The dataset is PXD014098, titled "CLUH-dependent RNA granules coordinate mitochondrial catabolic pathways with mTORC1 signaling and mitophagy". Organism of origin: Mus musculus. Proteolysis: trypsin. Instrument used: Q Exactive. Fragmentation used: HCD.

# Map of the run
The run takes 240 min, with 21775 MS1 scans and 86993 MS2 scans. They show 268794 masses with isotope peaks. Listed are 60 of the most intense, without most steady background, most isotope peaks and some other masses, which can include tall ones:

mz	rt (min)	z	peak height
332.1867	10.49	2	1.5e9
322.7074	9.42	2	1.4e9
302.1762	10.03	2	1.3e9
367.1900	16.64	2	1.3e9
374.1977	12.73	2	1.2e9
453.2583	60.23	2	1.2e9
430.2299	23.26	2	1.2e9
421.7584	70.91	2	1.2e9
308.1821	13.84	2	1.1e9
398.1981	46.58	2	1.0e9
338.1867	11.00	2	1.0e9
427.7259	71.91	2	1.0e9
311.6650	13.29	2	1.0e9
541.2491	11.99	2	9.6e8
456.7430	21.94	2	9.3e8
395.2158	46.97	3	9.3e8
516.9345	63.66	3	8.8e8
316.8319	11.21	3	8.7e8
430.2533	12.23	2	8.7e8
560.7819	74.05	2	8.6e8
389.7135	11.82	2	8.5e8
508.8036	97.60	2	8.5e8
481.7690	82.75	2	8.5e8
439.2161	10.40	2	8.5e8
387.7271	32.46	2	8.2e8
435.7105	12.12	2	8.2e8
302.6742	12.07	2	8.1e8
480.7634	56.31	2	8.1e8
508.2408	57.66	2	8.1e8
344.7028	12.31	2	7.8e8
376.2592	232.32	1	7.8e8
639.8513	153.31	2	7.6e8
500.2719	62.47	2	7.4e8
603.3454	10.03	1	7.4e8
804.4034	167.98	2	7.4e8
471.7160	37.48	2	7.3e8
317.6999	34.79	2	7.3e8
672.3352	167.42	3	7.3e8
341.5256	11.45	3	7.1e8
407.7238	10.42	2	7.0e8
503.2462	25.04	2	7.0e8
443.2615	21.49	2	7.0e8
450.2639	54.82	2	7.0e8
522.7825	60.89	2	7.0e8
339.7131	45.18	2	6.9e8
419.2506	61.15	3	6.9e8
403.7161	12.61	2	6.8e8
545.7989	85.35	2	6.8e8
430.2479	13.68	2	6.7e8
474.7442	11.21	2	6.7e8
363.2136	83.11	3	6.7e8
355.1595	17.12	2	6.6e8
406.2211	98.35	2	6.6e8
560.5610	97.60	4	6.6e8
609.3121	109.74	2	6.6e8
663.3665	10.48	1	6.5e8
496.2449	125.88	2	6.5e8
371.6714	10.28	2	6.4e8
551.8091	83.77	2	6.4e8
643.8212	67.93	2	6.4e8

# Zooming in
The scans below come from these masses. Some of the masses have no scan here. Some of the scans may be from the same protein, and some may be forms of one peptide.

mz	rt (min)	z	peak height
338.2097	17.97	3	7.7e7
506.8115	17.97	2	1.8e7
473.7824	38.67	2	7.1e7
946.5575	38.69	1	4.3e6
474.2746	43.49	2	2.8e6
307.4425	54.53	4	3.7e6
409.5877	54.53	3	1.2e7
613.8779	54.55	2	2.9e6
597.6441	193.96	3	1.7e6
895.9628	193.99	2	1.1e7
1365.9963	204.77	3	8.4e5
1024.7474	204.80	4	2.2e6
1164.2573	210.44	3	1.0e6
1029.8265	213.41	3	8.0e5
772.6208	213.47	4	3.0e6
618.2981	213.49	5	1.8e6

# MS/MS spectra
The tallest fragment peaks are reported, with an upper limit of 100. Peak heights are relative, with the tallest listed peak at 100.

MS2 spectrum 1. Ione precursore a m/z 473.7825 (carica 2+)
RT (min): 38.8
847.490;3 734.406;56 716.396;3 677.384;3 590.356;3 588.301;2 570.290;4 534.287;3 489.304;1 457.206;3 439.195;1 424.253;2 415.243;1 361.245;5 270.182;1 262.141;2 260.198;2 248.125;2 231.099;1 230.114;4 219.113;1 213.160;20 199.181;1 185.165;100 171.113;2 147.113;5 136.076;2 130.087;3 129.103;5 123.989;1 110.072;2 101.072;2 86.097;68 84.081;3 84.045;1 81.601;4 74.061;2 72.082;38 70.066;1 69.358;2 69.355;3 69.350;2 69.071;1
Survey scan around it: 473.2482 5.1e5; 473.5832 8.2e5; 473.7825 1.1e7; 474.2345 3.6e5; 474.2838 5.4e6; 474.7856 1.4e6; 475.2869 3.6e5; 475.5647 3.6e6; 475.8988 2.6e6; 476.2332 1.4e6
Fragment annotation:
185.165	a2+
86.097	L/I immonium
734.406	y7+
72.082	V immonium
213.160	b2+
147.113	y1+
129.103	y1-H2O+
361.245	y3+
230.114	TQ internal
847.490	y8+
716.396	y7-H2O+
677.384	y6+
84.081	K-NH3 immonium
590.356	y5+
130.087	y1-NH3+
260.198	y2+
424.253	y8++
101.072	Q immonium
74.061	T immonium
171.113	IG internal
489.304	y4+
415.243	y8-H2O++
270.182	b3+
84.045	Q-NH3 immonium
Putative IDs:
- VIGSTQTIK (99%)
From: Carboxylic ester hydrolase (Ces2g, E9PV38)

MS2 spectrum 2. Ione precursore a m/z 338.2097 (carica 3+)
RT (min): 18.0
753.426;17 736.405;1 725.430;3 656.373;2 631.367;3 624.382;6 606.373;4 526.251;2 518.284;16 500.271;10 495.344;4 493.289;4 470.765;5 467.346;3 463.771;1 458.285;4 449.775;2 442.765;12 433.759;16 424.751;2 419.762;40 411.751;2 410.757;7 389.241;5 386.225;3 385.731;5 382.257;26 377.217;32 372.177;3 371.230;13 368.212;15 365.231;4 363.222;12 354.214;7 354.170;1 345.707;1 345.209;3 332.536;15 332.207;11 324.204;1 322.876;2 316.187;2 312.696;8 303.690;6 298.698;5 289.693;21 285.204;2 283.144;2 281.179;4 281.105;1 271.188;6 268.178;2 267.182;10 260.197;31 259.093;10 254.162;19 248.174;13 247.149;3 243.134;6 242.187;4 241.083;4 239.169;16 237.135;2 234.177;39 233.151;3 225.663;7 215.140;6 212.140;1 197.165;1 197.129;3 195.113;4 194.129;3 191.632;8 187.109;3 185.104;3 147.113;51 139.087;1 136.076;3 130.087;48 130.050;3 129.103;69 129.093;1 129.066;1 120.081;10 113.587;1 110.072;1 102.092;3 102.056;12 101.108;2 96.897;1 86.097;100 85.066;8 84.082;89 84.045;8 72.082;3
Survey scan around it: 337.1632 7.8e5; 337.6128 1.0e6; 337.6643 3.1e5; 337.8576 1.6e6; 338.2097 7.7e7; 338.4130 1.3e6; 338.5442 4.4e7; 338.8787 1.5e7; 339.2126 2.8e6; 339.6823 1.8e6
Fragment annotation:
86.097	L/I immonium
84.082	K-NH3 immonium
129.103	y1-H2O+
147.113	y1+
130.087	y1-NH3+
377.217	b6++
260.197	y2+
382.257	b3+
254.162	b2+
753.426	b6+
518.284	y4+
433.759	b7++
239.169	b4-H2O++
368.212	b6-H2O++
332.536	precursor-NH3+++
371.230	y3-H2O+
248.174	b4++
102.056	E immonium
332.207	precursor-H2O+++
500.271	y4-H2O+
259.093	EE internal
312.696	b5++
191.632	b3++
84.045	E-H2O immonium
303.690	b5-H2O++
624.382	b5+
215.140	IE-CO internal
243.134	IE internal
389.241	y3+
495.344	b4+
242.187	y2-H2O+
458.285	y7++
241.083	EE-H2O internal
365.231	b3-NH3+
606.373	b5-H2O+
467.346	a4+
725.430	a6+
372.177	IEE internal
631.367	y5+
237.135	b2-NH3+
285.204	RK internal
424.751	b7-H2O++
101.108	K immonium
316.187	y5++
449.775	y7-NH3++
736.405	b6-NH3+
Putative IDs:
- PRKIEELK (85%)
- PRKIEEIK (15%)
Mass alone cannot separate the I and L versions.
From: Carboxylic ester hydrolase (Ces2g, E9PV38)

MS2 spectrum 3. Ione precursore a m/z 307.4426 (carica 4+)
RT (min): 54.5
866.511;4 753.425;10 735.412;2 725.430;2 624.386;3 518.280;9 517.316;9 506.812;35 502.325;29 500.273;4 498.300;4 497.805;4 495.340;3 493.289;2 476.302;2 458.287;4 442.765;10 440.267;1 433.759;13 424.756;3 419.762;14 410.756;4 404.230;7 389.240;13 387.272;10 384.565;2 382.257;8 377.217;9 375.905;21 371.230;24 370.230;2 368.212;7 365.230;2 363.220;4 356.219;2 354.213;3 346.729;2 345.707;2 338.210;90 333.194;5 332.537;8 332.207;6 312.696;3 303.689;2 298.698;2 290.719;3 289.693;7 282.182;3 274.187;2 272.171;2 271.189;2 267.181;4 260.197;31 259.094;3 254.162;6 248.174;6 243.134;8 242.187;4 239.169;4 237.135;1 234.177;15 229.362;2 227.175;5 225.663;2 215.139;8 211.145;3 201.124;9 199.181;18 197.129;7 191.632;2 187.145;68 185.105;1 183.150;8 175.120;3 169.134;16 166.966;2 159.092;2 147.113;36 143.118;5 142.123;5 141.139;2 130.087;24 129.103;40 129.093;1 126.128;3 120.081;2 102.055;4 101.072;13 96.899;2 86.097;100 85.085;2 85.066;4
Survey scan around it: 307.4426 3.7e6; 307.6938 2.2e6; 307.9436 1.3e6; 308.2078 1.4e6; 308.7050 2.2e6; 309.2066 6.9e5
Relative to scan 2, the neutral mass is about 214.13 Da heavier. The peaks in common include scan 2's y1+, y2+, y3+, y4+ and y7++. Shifted by that mass, divided by the ion's charge: scan 2's b3++ to 298.698 (b5++ here), b5++ to 419.762 (b7++ here).
Fragment annotation:
86.097	L/I immonium
338.210	y8+++
187.145	a2+
129.103	y1-H2O+
147.113	y1+
506.812	y8++
260.197	y2+
371.230	y3-H2O+
130.087	y1-NH3+
375.905	y9+++
419.762	b7++
389.240	y3+
753.425	PRKIEE internal
518.280	y4+
382.257	PRK internal
183.150	LP-CO internal
215.139	b2+
243.134	IE internal
289.693	b5-H2O++
197.129	b2-H2O+
254.162	PR internal
498.300	y8-NH3++
497.805	y8-H2O++
102.055	E immonium
242.187	y2-H2O+
500.273	y4-H2O+
458.287	y7++
410.756	b7-H2O++
211.145	LP internal
495.340	LPRK internal
282.182	y9++++
624.386	PRKIE internal
259.094	EE internal
298.698	b5++
346.729	b6-NH3++
Putative IDs:
- TLPRKIEELK (99%)
From: Carboxylic ester hydrolase (Ces2g, E9PV38)

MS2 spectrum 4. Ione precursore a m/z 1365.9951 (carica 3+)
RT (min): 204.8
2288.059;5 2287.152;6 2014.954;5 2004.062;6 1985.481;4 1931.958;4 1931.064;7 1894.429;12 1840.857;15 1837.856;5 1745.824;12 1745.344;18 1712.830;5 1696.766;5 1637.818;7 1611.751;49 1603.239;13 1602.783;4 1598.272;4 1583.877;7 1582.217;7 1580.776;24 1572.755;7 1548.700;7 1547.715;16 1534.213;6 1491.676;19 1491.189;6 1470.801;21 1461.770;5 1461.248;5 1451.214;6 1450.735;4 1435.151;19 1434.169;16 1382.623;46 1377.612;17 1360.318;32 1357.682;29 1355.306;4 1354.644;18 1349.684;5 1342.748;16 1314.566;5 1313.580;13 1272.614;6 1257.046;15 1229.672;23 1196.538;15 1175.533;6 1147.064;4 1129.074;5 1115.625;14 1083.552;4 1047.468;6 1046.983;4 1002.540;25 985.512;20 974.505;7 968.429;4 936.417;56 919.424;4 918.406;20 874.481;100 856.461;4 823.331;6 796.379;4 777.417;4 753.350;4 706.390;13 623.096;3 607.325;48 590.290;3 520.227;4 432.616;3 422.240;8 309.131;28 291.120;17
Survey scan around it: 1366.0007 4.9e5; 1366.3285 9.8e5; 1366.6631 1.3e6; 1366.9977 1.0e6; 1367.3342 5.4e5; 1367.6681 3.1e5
Fragment annotation:
874.481	y8+
936.417	b9+
1611.751	b27++
607.325	y5+
1382.623	b12+
1360.318	precursor-NH3+++
1357.682	y23++
309.131	b3+
1002.540	y9+
1580.776	y26++
1229.672	y11+
1470.801	y13+
918.406	b9-H2O+
985.512	y9-NH3+
1745.344	b30++
291.120	b3-H2O+
1377.612	b23++
1547.715	b26++
1342.748	y12+
1434.169	b24++
1196.538	b11+
1257.046	b21++
1840.857	b16+
1115.625	y10+
706.390	y6+
1313.580	b22++
1603.239	b27-NH3++
1894.429	y32++
422.240	y3+
1583.877	y14+
2004.062	y17+
1175.533	b20++
823.331	b8+
1491.189	b25++
1837.856	b32++
1450.735	y24++
520.227	b5+
777.417	y7+
590.290	y5-NH3+
Putative IDs:
- HGNPNSESLPYWPVFDHDEQYLQLNIQPAVGQFQK (99%)
From: Carboxylic ester hydrolase (Ces2g, E9PV38)

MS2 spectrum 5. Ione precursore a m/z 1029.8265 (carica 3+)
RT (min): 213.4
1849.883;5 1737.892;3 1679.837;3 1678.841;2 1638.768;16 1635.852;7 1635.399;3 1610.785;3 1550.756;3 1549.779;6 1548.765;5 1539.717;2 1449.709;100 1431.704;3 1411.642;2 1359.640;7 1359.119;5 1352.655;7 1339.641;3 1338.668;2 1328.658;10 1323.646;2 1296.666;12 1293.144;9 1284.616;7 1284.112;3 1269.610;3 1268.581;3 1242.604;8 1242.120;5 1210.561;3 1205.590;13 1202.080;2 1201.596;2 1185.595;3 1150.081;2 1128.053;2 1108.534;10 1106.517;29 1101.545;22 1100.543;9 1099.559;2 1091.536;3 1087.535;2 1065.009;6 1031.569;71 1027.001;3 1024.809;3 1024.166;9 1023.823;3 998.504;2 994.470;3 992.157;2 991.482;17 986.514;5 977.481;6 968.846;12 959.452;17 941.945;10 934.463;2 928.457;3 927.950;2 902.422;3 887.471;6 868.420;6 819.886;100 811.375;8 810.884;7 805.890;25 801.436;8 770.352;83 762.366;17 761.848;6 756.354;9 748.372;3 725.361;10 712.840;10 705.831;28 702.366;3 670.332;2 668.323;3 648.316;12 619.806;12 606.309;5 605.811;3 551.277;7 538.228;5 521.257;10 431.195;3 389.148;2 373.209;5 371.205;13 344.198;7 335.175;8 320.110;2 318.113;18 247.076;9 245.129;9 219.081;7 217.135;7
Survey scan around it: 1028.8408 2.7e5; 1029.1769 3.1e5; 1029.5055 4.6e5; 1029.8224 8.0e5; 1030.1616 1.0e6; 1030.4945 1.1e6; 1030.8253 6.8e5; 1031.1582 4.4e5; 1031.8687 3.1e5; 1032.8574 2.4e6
Fragment annotation:
1449.709	y12+
819.886	b15++
770.352	b14++
1106.517	y9+
705.831	b13++
1101.545	b10+
991.482	b18++
959.452	y8+
1638.768	b15+
371.205	b3+
1205.590	y10+
648.316	b12++
619.806	b11++
941.945	b17++
725.361	y12++
521.257	y4+
1024.166	precursor-H2O+++ isotope
245.129	PF internal
335.175	y3+
811.375	b15-NH3++
801.436	b7+
810.884	b15-H2O++
551.277	b10++
217.135	PF-CO internal
1352.655	y11+
344.198	VPF internal
1284.616	b23++ isotope
1549.779	y13+ isotope
868.420	b16++
1065.009	b19++
761.848	b14-NH3++
1849.883	y16+
986.514	b9+
1548.765	y13+
1359.119	y24++
1023.823	precursor-H2O+++
1210.561	b22++
702.366	b6+
1431.704	y12-H2O+
902.422	y7+
1284.112	b23++
668.323	y5+
1202.080	b22-NH3++
1539.717	b14+
1128.053	b21-H2O++
Putative IDs:
- DVRPPHVNADHGDEVPFVFGSFFWGMK (99%)
From: Carboxylic ester hydrolase (Ces2g, E9PV38)

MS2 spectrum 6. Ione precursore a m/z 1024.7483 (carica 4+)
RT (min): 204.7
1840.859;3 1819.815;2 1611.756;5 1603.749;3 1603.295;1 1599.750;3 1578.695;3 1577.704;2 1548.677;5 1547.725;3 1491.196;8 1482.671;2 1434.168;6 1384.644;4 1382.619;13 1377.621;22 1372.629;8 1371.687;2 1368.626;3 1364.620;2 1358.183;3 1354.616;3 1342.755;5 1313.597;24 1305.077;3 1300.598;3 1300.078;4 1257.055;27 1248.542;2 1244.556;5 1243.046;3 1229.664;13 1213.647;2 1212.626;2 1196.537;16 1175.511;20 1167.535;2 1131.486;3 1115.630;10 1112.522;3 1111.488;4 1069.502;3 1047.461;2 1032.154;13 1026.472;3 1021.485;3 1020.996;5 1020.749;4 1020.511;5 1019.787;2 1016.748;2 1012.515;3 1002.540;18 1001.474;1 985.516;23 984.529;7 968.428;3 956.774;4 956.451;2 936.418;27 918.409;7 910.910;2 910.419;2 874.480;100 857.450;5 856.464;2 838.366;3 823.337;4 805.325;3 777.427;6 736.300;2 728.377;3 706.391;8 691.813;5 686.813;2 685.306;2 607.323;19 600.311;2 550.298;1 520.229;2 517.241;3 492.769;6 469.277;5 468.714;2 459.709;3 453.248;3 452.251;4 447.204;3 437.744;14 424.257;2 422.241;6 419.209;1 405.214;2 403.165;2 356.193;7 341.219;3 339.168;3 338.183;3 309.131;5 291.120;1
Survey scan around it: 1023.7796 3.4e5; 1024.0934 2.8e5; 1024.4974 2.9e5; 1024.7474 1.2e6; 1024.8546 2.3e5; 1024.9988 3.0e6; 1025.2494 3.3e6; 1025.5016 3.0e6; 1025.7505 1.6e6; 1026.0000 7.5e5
Same neutral mass as scan 4, in a different charge state and at about the same time. Shared peaks include that scan's y5+, y6+, y7+, y8+, y9+, y10+, y11+ and y12+.
Fragment annotation:
874.480	y8+
1257.055	b21++
936.418	b9+
1313.597	b22++
985.516	y9-NH3+
1377.621	b23++
1175.511	b20++
607.323	y5+
1002.540	y9+
1196.537	b11+
437.744	y8++
1382.619	b12+
1032.154	b26+++
1229.664	y11+
1115.630	y10+
1491.196	b25++
706.391	y6+
918.409	b9-H2O+
356.193	QLN internal
1434.168	b24++
777.427	y7+
422.241	y3+
857.450	y8-NH3+
1611.756	b27++
691.813	b12++
309.131	b3+
469.277	LQLN internal
1342.755	y12+
823.337	b8+
1111.488	b19++
517.241	b10++
838.366	b21+++
1547.725	b26++
447.204	PYW internal
453.248	NIQP internal
805.325	b8-H2O+
341.219	LNI internal
1305.077	b22-NH3++
1354.616	a12+
459.709	b9-H2O++
1368.626	b23-H2O++
1248.542	b21-NH3++
1482.671	b25-NH3++
405.214	y3-NH3+
736.300	b7+
520.229	b5+
468.714	b9++
1364.620	b12-H2O+
956.451	b24+++
403.165	b8-H2O++
550.298	y4+
291.120	b3-H2O+
Putative IDs:
- HGNPNSESLPYWPVFDHDEQYLQLNIQPAVGQFQK (99%)
From: Carboxylic ester hydrolase (Ces2g, E9PV38)

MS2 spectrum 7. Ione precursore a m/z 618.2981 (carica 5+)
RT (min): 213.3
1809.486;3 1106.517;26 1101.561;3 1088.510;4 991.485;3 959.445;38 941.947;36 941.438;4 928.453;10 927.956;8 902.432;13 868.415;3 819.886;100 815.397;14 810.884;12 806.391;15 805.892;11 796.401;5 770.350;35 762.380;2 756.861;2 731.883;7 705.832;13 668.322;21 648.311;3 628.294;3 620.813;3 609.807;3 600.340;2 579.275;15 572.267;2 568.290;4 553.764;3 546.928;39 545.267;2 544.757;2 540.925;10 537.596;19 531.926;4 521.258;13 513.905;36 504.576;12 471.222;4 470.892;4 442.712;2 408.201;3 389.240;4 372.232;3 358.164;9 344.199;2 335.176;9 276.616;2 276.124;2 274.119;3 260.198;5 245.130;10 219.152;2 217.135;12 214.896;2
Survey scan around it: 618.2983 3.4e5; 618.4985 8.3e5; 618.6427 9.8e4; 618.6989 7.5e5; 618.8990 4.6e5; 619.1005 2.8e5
Same neutral mass as scan 5, at another charge and at about the same time. The peaks in common include scan 5's b17++, b18++, y3+, y4+, y5+, y7+, y8+ and y9+.
Fragment annotation:
819.886	b15++
546.928	b15+++
959.445	y8+
941.947	b17++
513.905	b14+++
770.350	b14++
1106.517	y9+
668.322	y5+
579.275	b16+++
815.397	y6+
902.432	y7+
521.258	y4+
705.832	b13++
810.884	b15-H2O++
217.135	PF-CO internal
245.130	PF internal
335.176	y3+
471.222	y8-H2O++
470.892	b13+++
1088.510	y9-H2O+
941.438	y8-H2O+
991.485	b18++
408.201	y6++
553.764	y9++
648.311	b12++
868.415	b16++
628.294	b17+++
1101.561	b10+
544.757	y9-H2O++
442.712	y7-H2O++
344.199	VPF internal
Putative IDs:
- DVRPPHVNADHGDEVPFVFGSFFWGMK (99%)
From: Carboxylic ester hydrolase (Ces2g, E9PV38)

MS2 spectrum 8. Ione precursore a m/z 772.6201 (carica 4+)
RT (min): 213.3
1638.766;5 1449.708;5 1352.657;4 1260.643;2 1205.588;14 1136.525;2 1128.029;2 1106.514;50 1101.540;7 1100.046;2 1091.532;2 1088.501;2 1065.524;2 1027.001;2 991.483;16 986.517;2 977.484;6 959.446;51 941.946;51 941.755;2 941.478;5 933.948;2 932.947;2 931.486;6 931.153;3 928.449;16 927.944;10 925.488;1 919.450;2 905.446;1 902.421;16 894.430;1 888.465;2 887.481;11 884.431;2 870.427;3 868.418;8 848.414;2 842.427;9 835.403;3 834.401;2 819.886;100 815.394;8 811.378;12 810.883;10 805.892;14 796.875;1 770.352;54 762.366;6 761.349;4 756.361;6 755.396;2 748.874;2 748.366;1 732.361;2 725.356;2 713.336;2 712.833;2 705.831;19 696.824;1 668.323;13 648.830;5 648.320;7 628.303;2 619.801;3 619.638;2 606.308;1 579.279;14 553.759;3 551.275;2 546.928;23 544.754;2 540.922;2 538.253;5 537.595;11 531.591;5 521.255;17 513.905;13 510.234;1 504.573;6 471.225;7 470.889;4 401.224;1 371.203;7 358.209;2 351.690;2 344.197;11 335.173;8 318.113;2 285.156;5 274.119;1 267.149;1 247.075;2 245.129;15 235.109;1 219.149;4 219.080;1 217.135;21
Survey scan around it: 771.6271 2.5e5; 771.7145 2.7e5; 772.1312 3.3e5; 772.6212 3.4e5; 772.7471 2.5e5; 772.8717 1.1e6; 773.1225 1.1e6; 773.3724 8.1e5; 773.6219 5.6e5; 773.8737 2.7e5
Same neutral mass as scan 7, in a different charge state and at about the same time. Recurring here: that scan's y3+, y4+, y5+, y6+, y7+, y8+, y9+ and y9++.
Fragment annotation:
819.886	b15++
770.352	b14++
959.446	y8+
941.946	b17++
1106.514	y9+
546.928	b15+++
217.135	PF-CO internal
705.831	b13++
521.255	y4+
991.483	b18++
902.421	y7+
245.129	PF internal
1205.588	y10+
579.279	b16+++
513.905	b14+++
668.323	y5+
811.378	b15-NH3++
344.197	VPF internal
810.883	b15-H2O++
815.394	y6+
335.173	y3+
868.418	b16++
1101.540	b10+
371.203	b3+
648.320	b12++
471.225	y8-H2O++
1449.708	y12+
285.156	VNA internal
1638.766	b15+
761.349	b14-H2O++
1352.657	y11+
470.889	b13+++
619.801	b11++
553.759	y9++
1088.501	y9-H2O+
628.303	b17+++
932.947	b17-H2O++
725.356	y12++
544.754	y9-H2O++
986.517	b9+
351.690	b6++
1128.029	b21-H2O++
551.275	b10++
696.824	b13-H2O++
235.109	SF internal
401.224	b7++
Putative IDs:
- DVRPPHVNADHGDEVPFVFGSFFWGMK (99%)
From: Carboxylic ester hydrolase (Ces2g, E9PV38)

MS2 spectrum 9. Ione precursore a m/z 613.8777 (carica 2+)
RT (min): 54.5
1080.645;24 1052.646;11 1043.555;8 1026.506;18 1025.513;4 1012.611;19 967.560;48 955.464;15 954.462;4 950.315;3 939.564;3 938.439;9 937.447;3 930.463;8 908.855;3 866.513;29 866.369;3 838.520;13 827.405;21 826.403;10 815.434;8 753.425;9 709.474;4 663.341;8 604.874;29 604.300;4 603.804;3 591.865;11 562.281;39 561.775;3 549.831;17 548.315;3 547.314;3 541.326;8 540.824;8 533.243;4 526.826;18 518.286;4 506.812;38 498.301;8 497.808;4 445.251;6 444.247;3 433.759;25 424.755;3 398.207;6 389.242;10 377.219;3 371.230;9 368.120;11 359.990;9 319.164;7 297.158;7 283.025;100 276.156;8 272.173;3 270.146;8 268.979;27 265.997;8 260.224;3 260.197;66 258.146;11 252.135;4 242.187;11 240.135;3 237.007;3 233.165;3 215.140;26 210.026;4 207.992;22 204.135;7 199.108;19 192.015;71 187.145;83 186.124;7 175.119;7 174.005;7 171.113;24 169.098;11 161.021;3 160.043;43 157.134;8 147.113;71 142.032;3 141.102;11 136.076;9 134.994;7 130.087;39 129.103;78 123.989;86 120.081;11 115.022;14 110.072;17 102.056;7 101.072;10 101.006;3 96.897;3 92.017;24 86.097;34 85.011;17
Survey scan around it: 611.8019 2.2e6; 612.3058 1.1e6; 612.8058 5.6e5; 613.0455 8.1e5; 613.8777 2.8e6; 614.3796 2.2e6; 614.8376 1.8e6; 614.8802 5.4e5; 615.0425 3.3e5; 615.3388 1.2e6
Same neutral mass as scan 3, in a different charge state and at about the same time. Shared peaks include that scan's b2+, y1+, y2+, y3+, y4+ and y8++.
Fragment annotation:
187.145	a2+
129.103	y1-H2O+
147.113	y1+
260.197	y2+
967.560	b8+
130.087	y1-NH3+
506.812	y8++
86.097	L/I immonium
604.874	precursor-H2O++
215.140	b2+
1080.645	b9+
1012.611	y8+
838.520	b7+
242.187	y2-H2O+
1052.646	a9+
389.242	y3+
753.425	PRKIEE internal
371.230	y3-H2O+
541.326	b9++ isotope
540.824	b9++
498.301	y8-NH3++
102.056	E immonium
518.286	y4+
497.808	y8-H2O++
709.474	b6+
939.564	a8+
Putative IDs:
- TLPRKIEELK (99%)
From: Carboxylic ester hydrolase (Ces2g, E9PV38)

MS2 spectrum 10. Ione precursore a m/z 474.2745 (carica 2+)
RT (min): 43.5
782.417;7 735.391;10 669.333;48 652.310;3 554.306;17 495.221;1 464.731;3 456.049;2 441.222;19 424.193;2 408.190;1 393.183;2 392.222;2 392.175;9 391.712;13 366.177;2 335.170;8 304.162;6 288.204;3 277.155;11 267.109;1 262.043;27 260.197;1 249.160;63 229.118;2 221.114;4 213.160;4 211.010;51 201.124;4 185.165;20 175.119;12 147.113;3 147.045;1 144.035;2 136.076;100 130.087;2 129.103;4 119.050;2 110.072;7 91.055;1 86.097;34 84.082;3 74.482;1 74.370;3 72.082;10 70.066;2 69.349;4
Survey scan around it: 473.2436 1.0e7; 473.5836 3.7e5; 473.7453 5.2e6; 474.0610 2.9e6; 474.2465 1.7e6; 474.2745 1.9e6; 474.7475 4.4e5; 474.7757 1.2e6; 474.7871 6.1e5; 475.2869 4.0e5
Fragment annotation:
86.097	L/I immonium
185.165	a2+
735.391	y7+
72.082	V immonium
213.160	b2+
129.103	y1-H2O+
147.113	y1+
84.082	K-NH3 immonium
130.087	y1-NH3+
260.197	y2+
Putative IDs:
- VIGSTQ[Deamidated]TIK (30%)
From: Carboxylic ester hydrolase (Ces2g, E9PV38), if the peptide is right

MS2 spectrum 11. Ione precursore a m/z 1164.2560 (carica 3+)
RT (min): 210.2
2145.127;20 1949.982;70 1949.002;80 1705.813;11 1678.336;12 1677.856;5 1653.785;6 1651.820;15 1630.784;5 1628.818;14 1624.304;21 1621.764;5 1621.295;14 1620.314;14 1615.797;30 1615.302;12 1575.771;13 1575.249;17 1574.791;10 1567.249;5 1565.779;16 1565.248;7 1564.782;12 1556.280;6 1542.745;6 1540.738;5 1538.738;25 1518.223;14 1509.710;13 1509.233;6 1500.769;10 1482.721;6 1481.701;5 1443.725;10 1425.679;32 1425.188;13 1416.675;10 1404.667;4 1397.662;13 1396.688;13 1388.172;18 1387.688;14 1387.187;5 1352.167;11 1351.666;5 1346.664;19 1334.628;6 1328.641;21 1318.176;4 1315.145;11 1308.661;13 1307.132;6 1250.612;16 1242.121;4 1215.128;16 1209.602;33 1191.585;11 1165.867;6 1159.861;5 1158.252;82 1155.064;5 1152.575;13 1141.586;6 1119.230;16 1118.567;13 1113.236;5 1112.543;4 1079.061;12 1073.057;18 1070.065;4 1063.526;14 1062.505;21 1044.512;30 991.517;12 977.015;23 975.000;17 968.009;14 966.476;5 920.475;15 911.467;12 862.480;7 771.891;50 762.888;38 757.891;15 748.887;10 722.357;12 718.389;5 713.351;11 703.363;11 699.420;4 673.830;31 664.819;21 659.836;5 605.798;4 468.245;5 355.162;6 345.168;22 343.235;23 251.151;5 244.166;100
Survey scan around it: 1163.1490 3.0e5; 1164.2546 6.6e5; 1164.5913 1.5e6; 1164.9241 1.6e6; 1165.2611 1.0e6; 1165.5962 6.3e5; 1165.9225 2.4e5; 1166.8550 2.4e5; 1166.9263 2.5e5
Fragment annotation:
244.166	y2+
1158.252	precursor-H2O+++
1949.002	y17+
771.891	b14++
762.888	b14-H2O++
1209.602	b11+
1425.679	b13-H2O+
673.830	b12++
1615.797	b29-NH3++
1044.512	b10-H2O+
1538.738	y13+
343.235	y3+
977.015	b18++
345.168	b3-H2O+
1062.505	b10+
1624.304	b29++
664.819	b12-H2O++
1328.641	b12-H2O+
2145.127	y19+
1346.664	b12+
1073.057	y19++
1388.172	b25-NH3++
975.000	y17++
1250.612	b23++
1565.779	b28-H2O++
1215.128	y21++
1651.820	y14+
920.475	b17++
1387.688	b25-H2O++
1628.818	y29++
1518.223	b27++
1620.314	y29-NH3++
968.009	b18-H2O++
1509.710	b27-NH3++
1396.688	b25++
1425.188	b26++
1118.567	y30+++
722.357	b13++
991.517	y8+
1615.302	b29-H2O++
911.467	b17-H2O++
1079.061	b20++
1564.782	y28++
1191.585	b11-H2O+
1315.145	b24++
713.351	b13-H2O++
1352.167	y24++ isotope
1574.791	b28++
1443.725	b13+
1416.675	b26-NH3++
862.480	y7+
1556.280	y28-NH3++
1509.233	b27-H2O++
1141.586	y20++
1542.745	b14+
1334.628	y11+
355.162	PQE internal
1351.666	y24++
718.389	b6+
966.476	y17-NH3++
1387.187	y25++
1481.701	y12+
468.245	PQEL internal
1070.065	b20-H2O++
699.420	y6+
1242.121	b23-NH3++
Putative IDs:
- HPQELLASADFHPVPSIIGFNNDEYGWIVPK (99%)
From: Carboxylic ester hydrolase (Ces2g, E9PV38)

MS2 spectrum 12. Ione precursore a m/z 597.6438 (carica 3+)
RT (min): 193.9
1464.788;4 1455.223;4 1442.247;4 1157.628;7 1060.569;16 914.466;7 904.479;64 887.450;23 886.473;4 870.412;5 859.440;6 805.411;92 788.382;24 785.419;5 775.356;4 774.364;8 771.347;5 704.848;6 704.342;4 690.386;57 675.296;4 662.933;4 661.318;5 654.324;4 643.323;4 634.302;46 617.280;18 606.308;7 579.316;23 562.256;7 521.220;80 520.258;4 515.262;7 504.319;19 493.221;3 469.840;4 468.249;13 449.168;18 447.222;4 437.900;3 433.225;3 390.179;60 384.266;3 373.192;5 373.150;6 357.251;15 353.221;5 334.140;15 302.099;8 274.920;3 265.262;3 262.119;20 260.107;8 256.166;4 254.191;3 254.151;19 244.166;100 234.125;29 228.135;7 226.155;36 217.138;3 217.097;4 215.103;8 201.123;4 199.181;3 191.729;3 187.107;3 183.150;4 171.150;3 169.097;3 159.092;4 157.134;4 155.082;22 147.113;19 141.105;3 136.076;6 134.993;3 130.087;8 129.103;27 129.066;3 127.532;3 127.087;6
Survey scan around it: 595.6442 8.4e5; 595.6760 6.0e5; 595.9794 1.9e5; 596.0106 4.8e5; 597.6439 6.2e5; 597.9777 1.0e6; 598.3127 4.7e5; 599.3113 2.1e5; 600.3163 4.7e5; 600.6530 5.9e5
Fragment annotation:
244.166	y2+
805.411	y7+
521.220	b4+
904.479	y8+
390.179	b3+
690.386	y6+
634.302	b5+
226.155	y2-H2O+
234.125	a2+
129.103	y1-H2O+
788.382	b7+
579.316	y11++
887.450	b8+
155.082	PG internal
262.119	b2+
147.113	y1+
254.151	PGV internal
504.319	y4+
449.168	DGEF internal
617.280	b5-NH3+
1060.569	y10+
334.140	GEF internal
357.251	y3+
468.249	PGVVD internal
215.103	VD internal
260.107	QM internal
302.099	DGE internal
130.087	y1-NH3+
1157.628	y11+
606.308	a5+
373.150	b3-NH3+
127.087	PG-CO internal
771.347	b7-NH3+
870.412	b8-NH3+
353.221	PGVV internal
373.192	QMI internal
886.473	y8-H2O+
256.166	GVV internal
520.258	FQMI internal
447.222	GEFL internal
493.221	a4+
187.107	VD-CO internal
Putative IDs:
- NFQMIPGVVDGEFLPK (99%)
From: Carboxylic ester hydrolase (Ces2g, E9PV38)

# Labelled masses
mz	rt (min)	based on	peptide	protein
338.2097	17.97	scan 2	PRKIEELK	Ces2g
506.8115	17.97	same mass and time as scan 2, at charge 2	PRKIEELK	Ces2g
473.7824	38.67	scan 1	VIGSTQTIK	Ces2g
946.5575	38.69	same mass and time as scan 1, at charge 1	VIGSTQTIK	Ces2g
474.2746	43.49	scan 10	VIGSTQ[Deamidated]TIK (only a guess)	Ces2g, if the peptide is right
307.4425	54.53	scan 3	TLPRKIEELK	Ces2g
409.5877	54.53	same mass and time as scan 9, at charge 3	TLPRKIEELK	Ces2g
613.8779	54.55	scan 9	TLPRKIEELK	Ces2g
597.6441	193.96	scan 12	NFQMIPGVVDGEFLPK	Ces2g
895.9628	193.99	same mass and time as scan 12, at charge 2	NFQMIPGVVDGEFLPK	Ces2g
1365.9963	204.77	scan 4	HGNPNSESLPYWPVFDHDEQYLQLNIQPAVGQFQK	Ces2g
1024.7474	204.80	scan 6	HGNPNSESLPYWPVFDHDEQYLQLNIQPAVGQFQK	Ces2g
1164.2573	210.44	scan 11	HPQELLASADFHPVPSIIGFNNDEYGWIVPK	Ces2g
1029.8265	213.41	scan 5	DVRPPHVNADHGDEVPFVFGSFFWGMK	Ces2g
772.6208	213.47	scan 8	DVRPPHVNADHGDEVPFVFGSFFWGMK	Ces2g
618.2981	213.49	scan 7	DVRPPHVNADHGDEVPFVFGSFFWGMK	Ces2g

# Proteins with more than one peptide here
- Scans 1, 2, 3, 4, 5, 6, 7, 8, 9, 11 and 12: 7 peptides of Carboxylic ester hydrolase (Ces2g, E9PV38). These scans cover residues 307-362, 448-474, 498-532 and 542-551 of its 560 residues. Scan 10 may belong here too.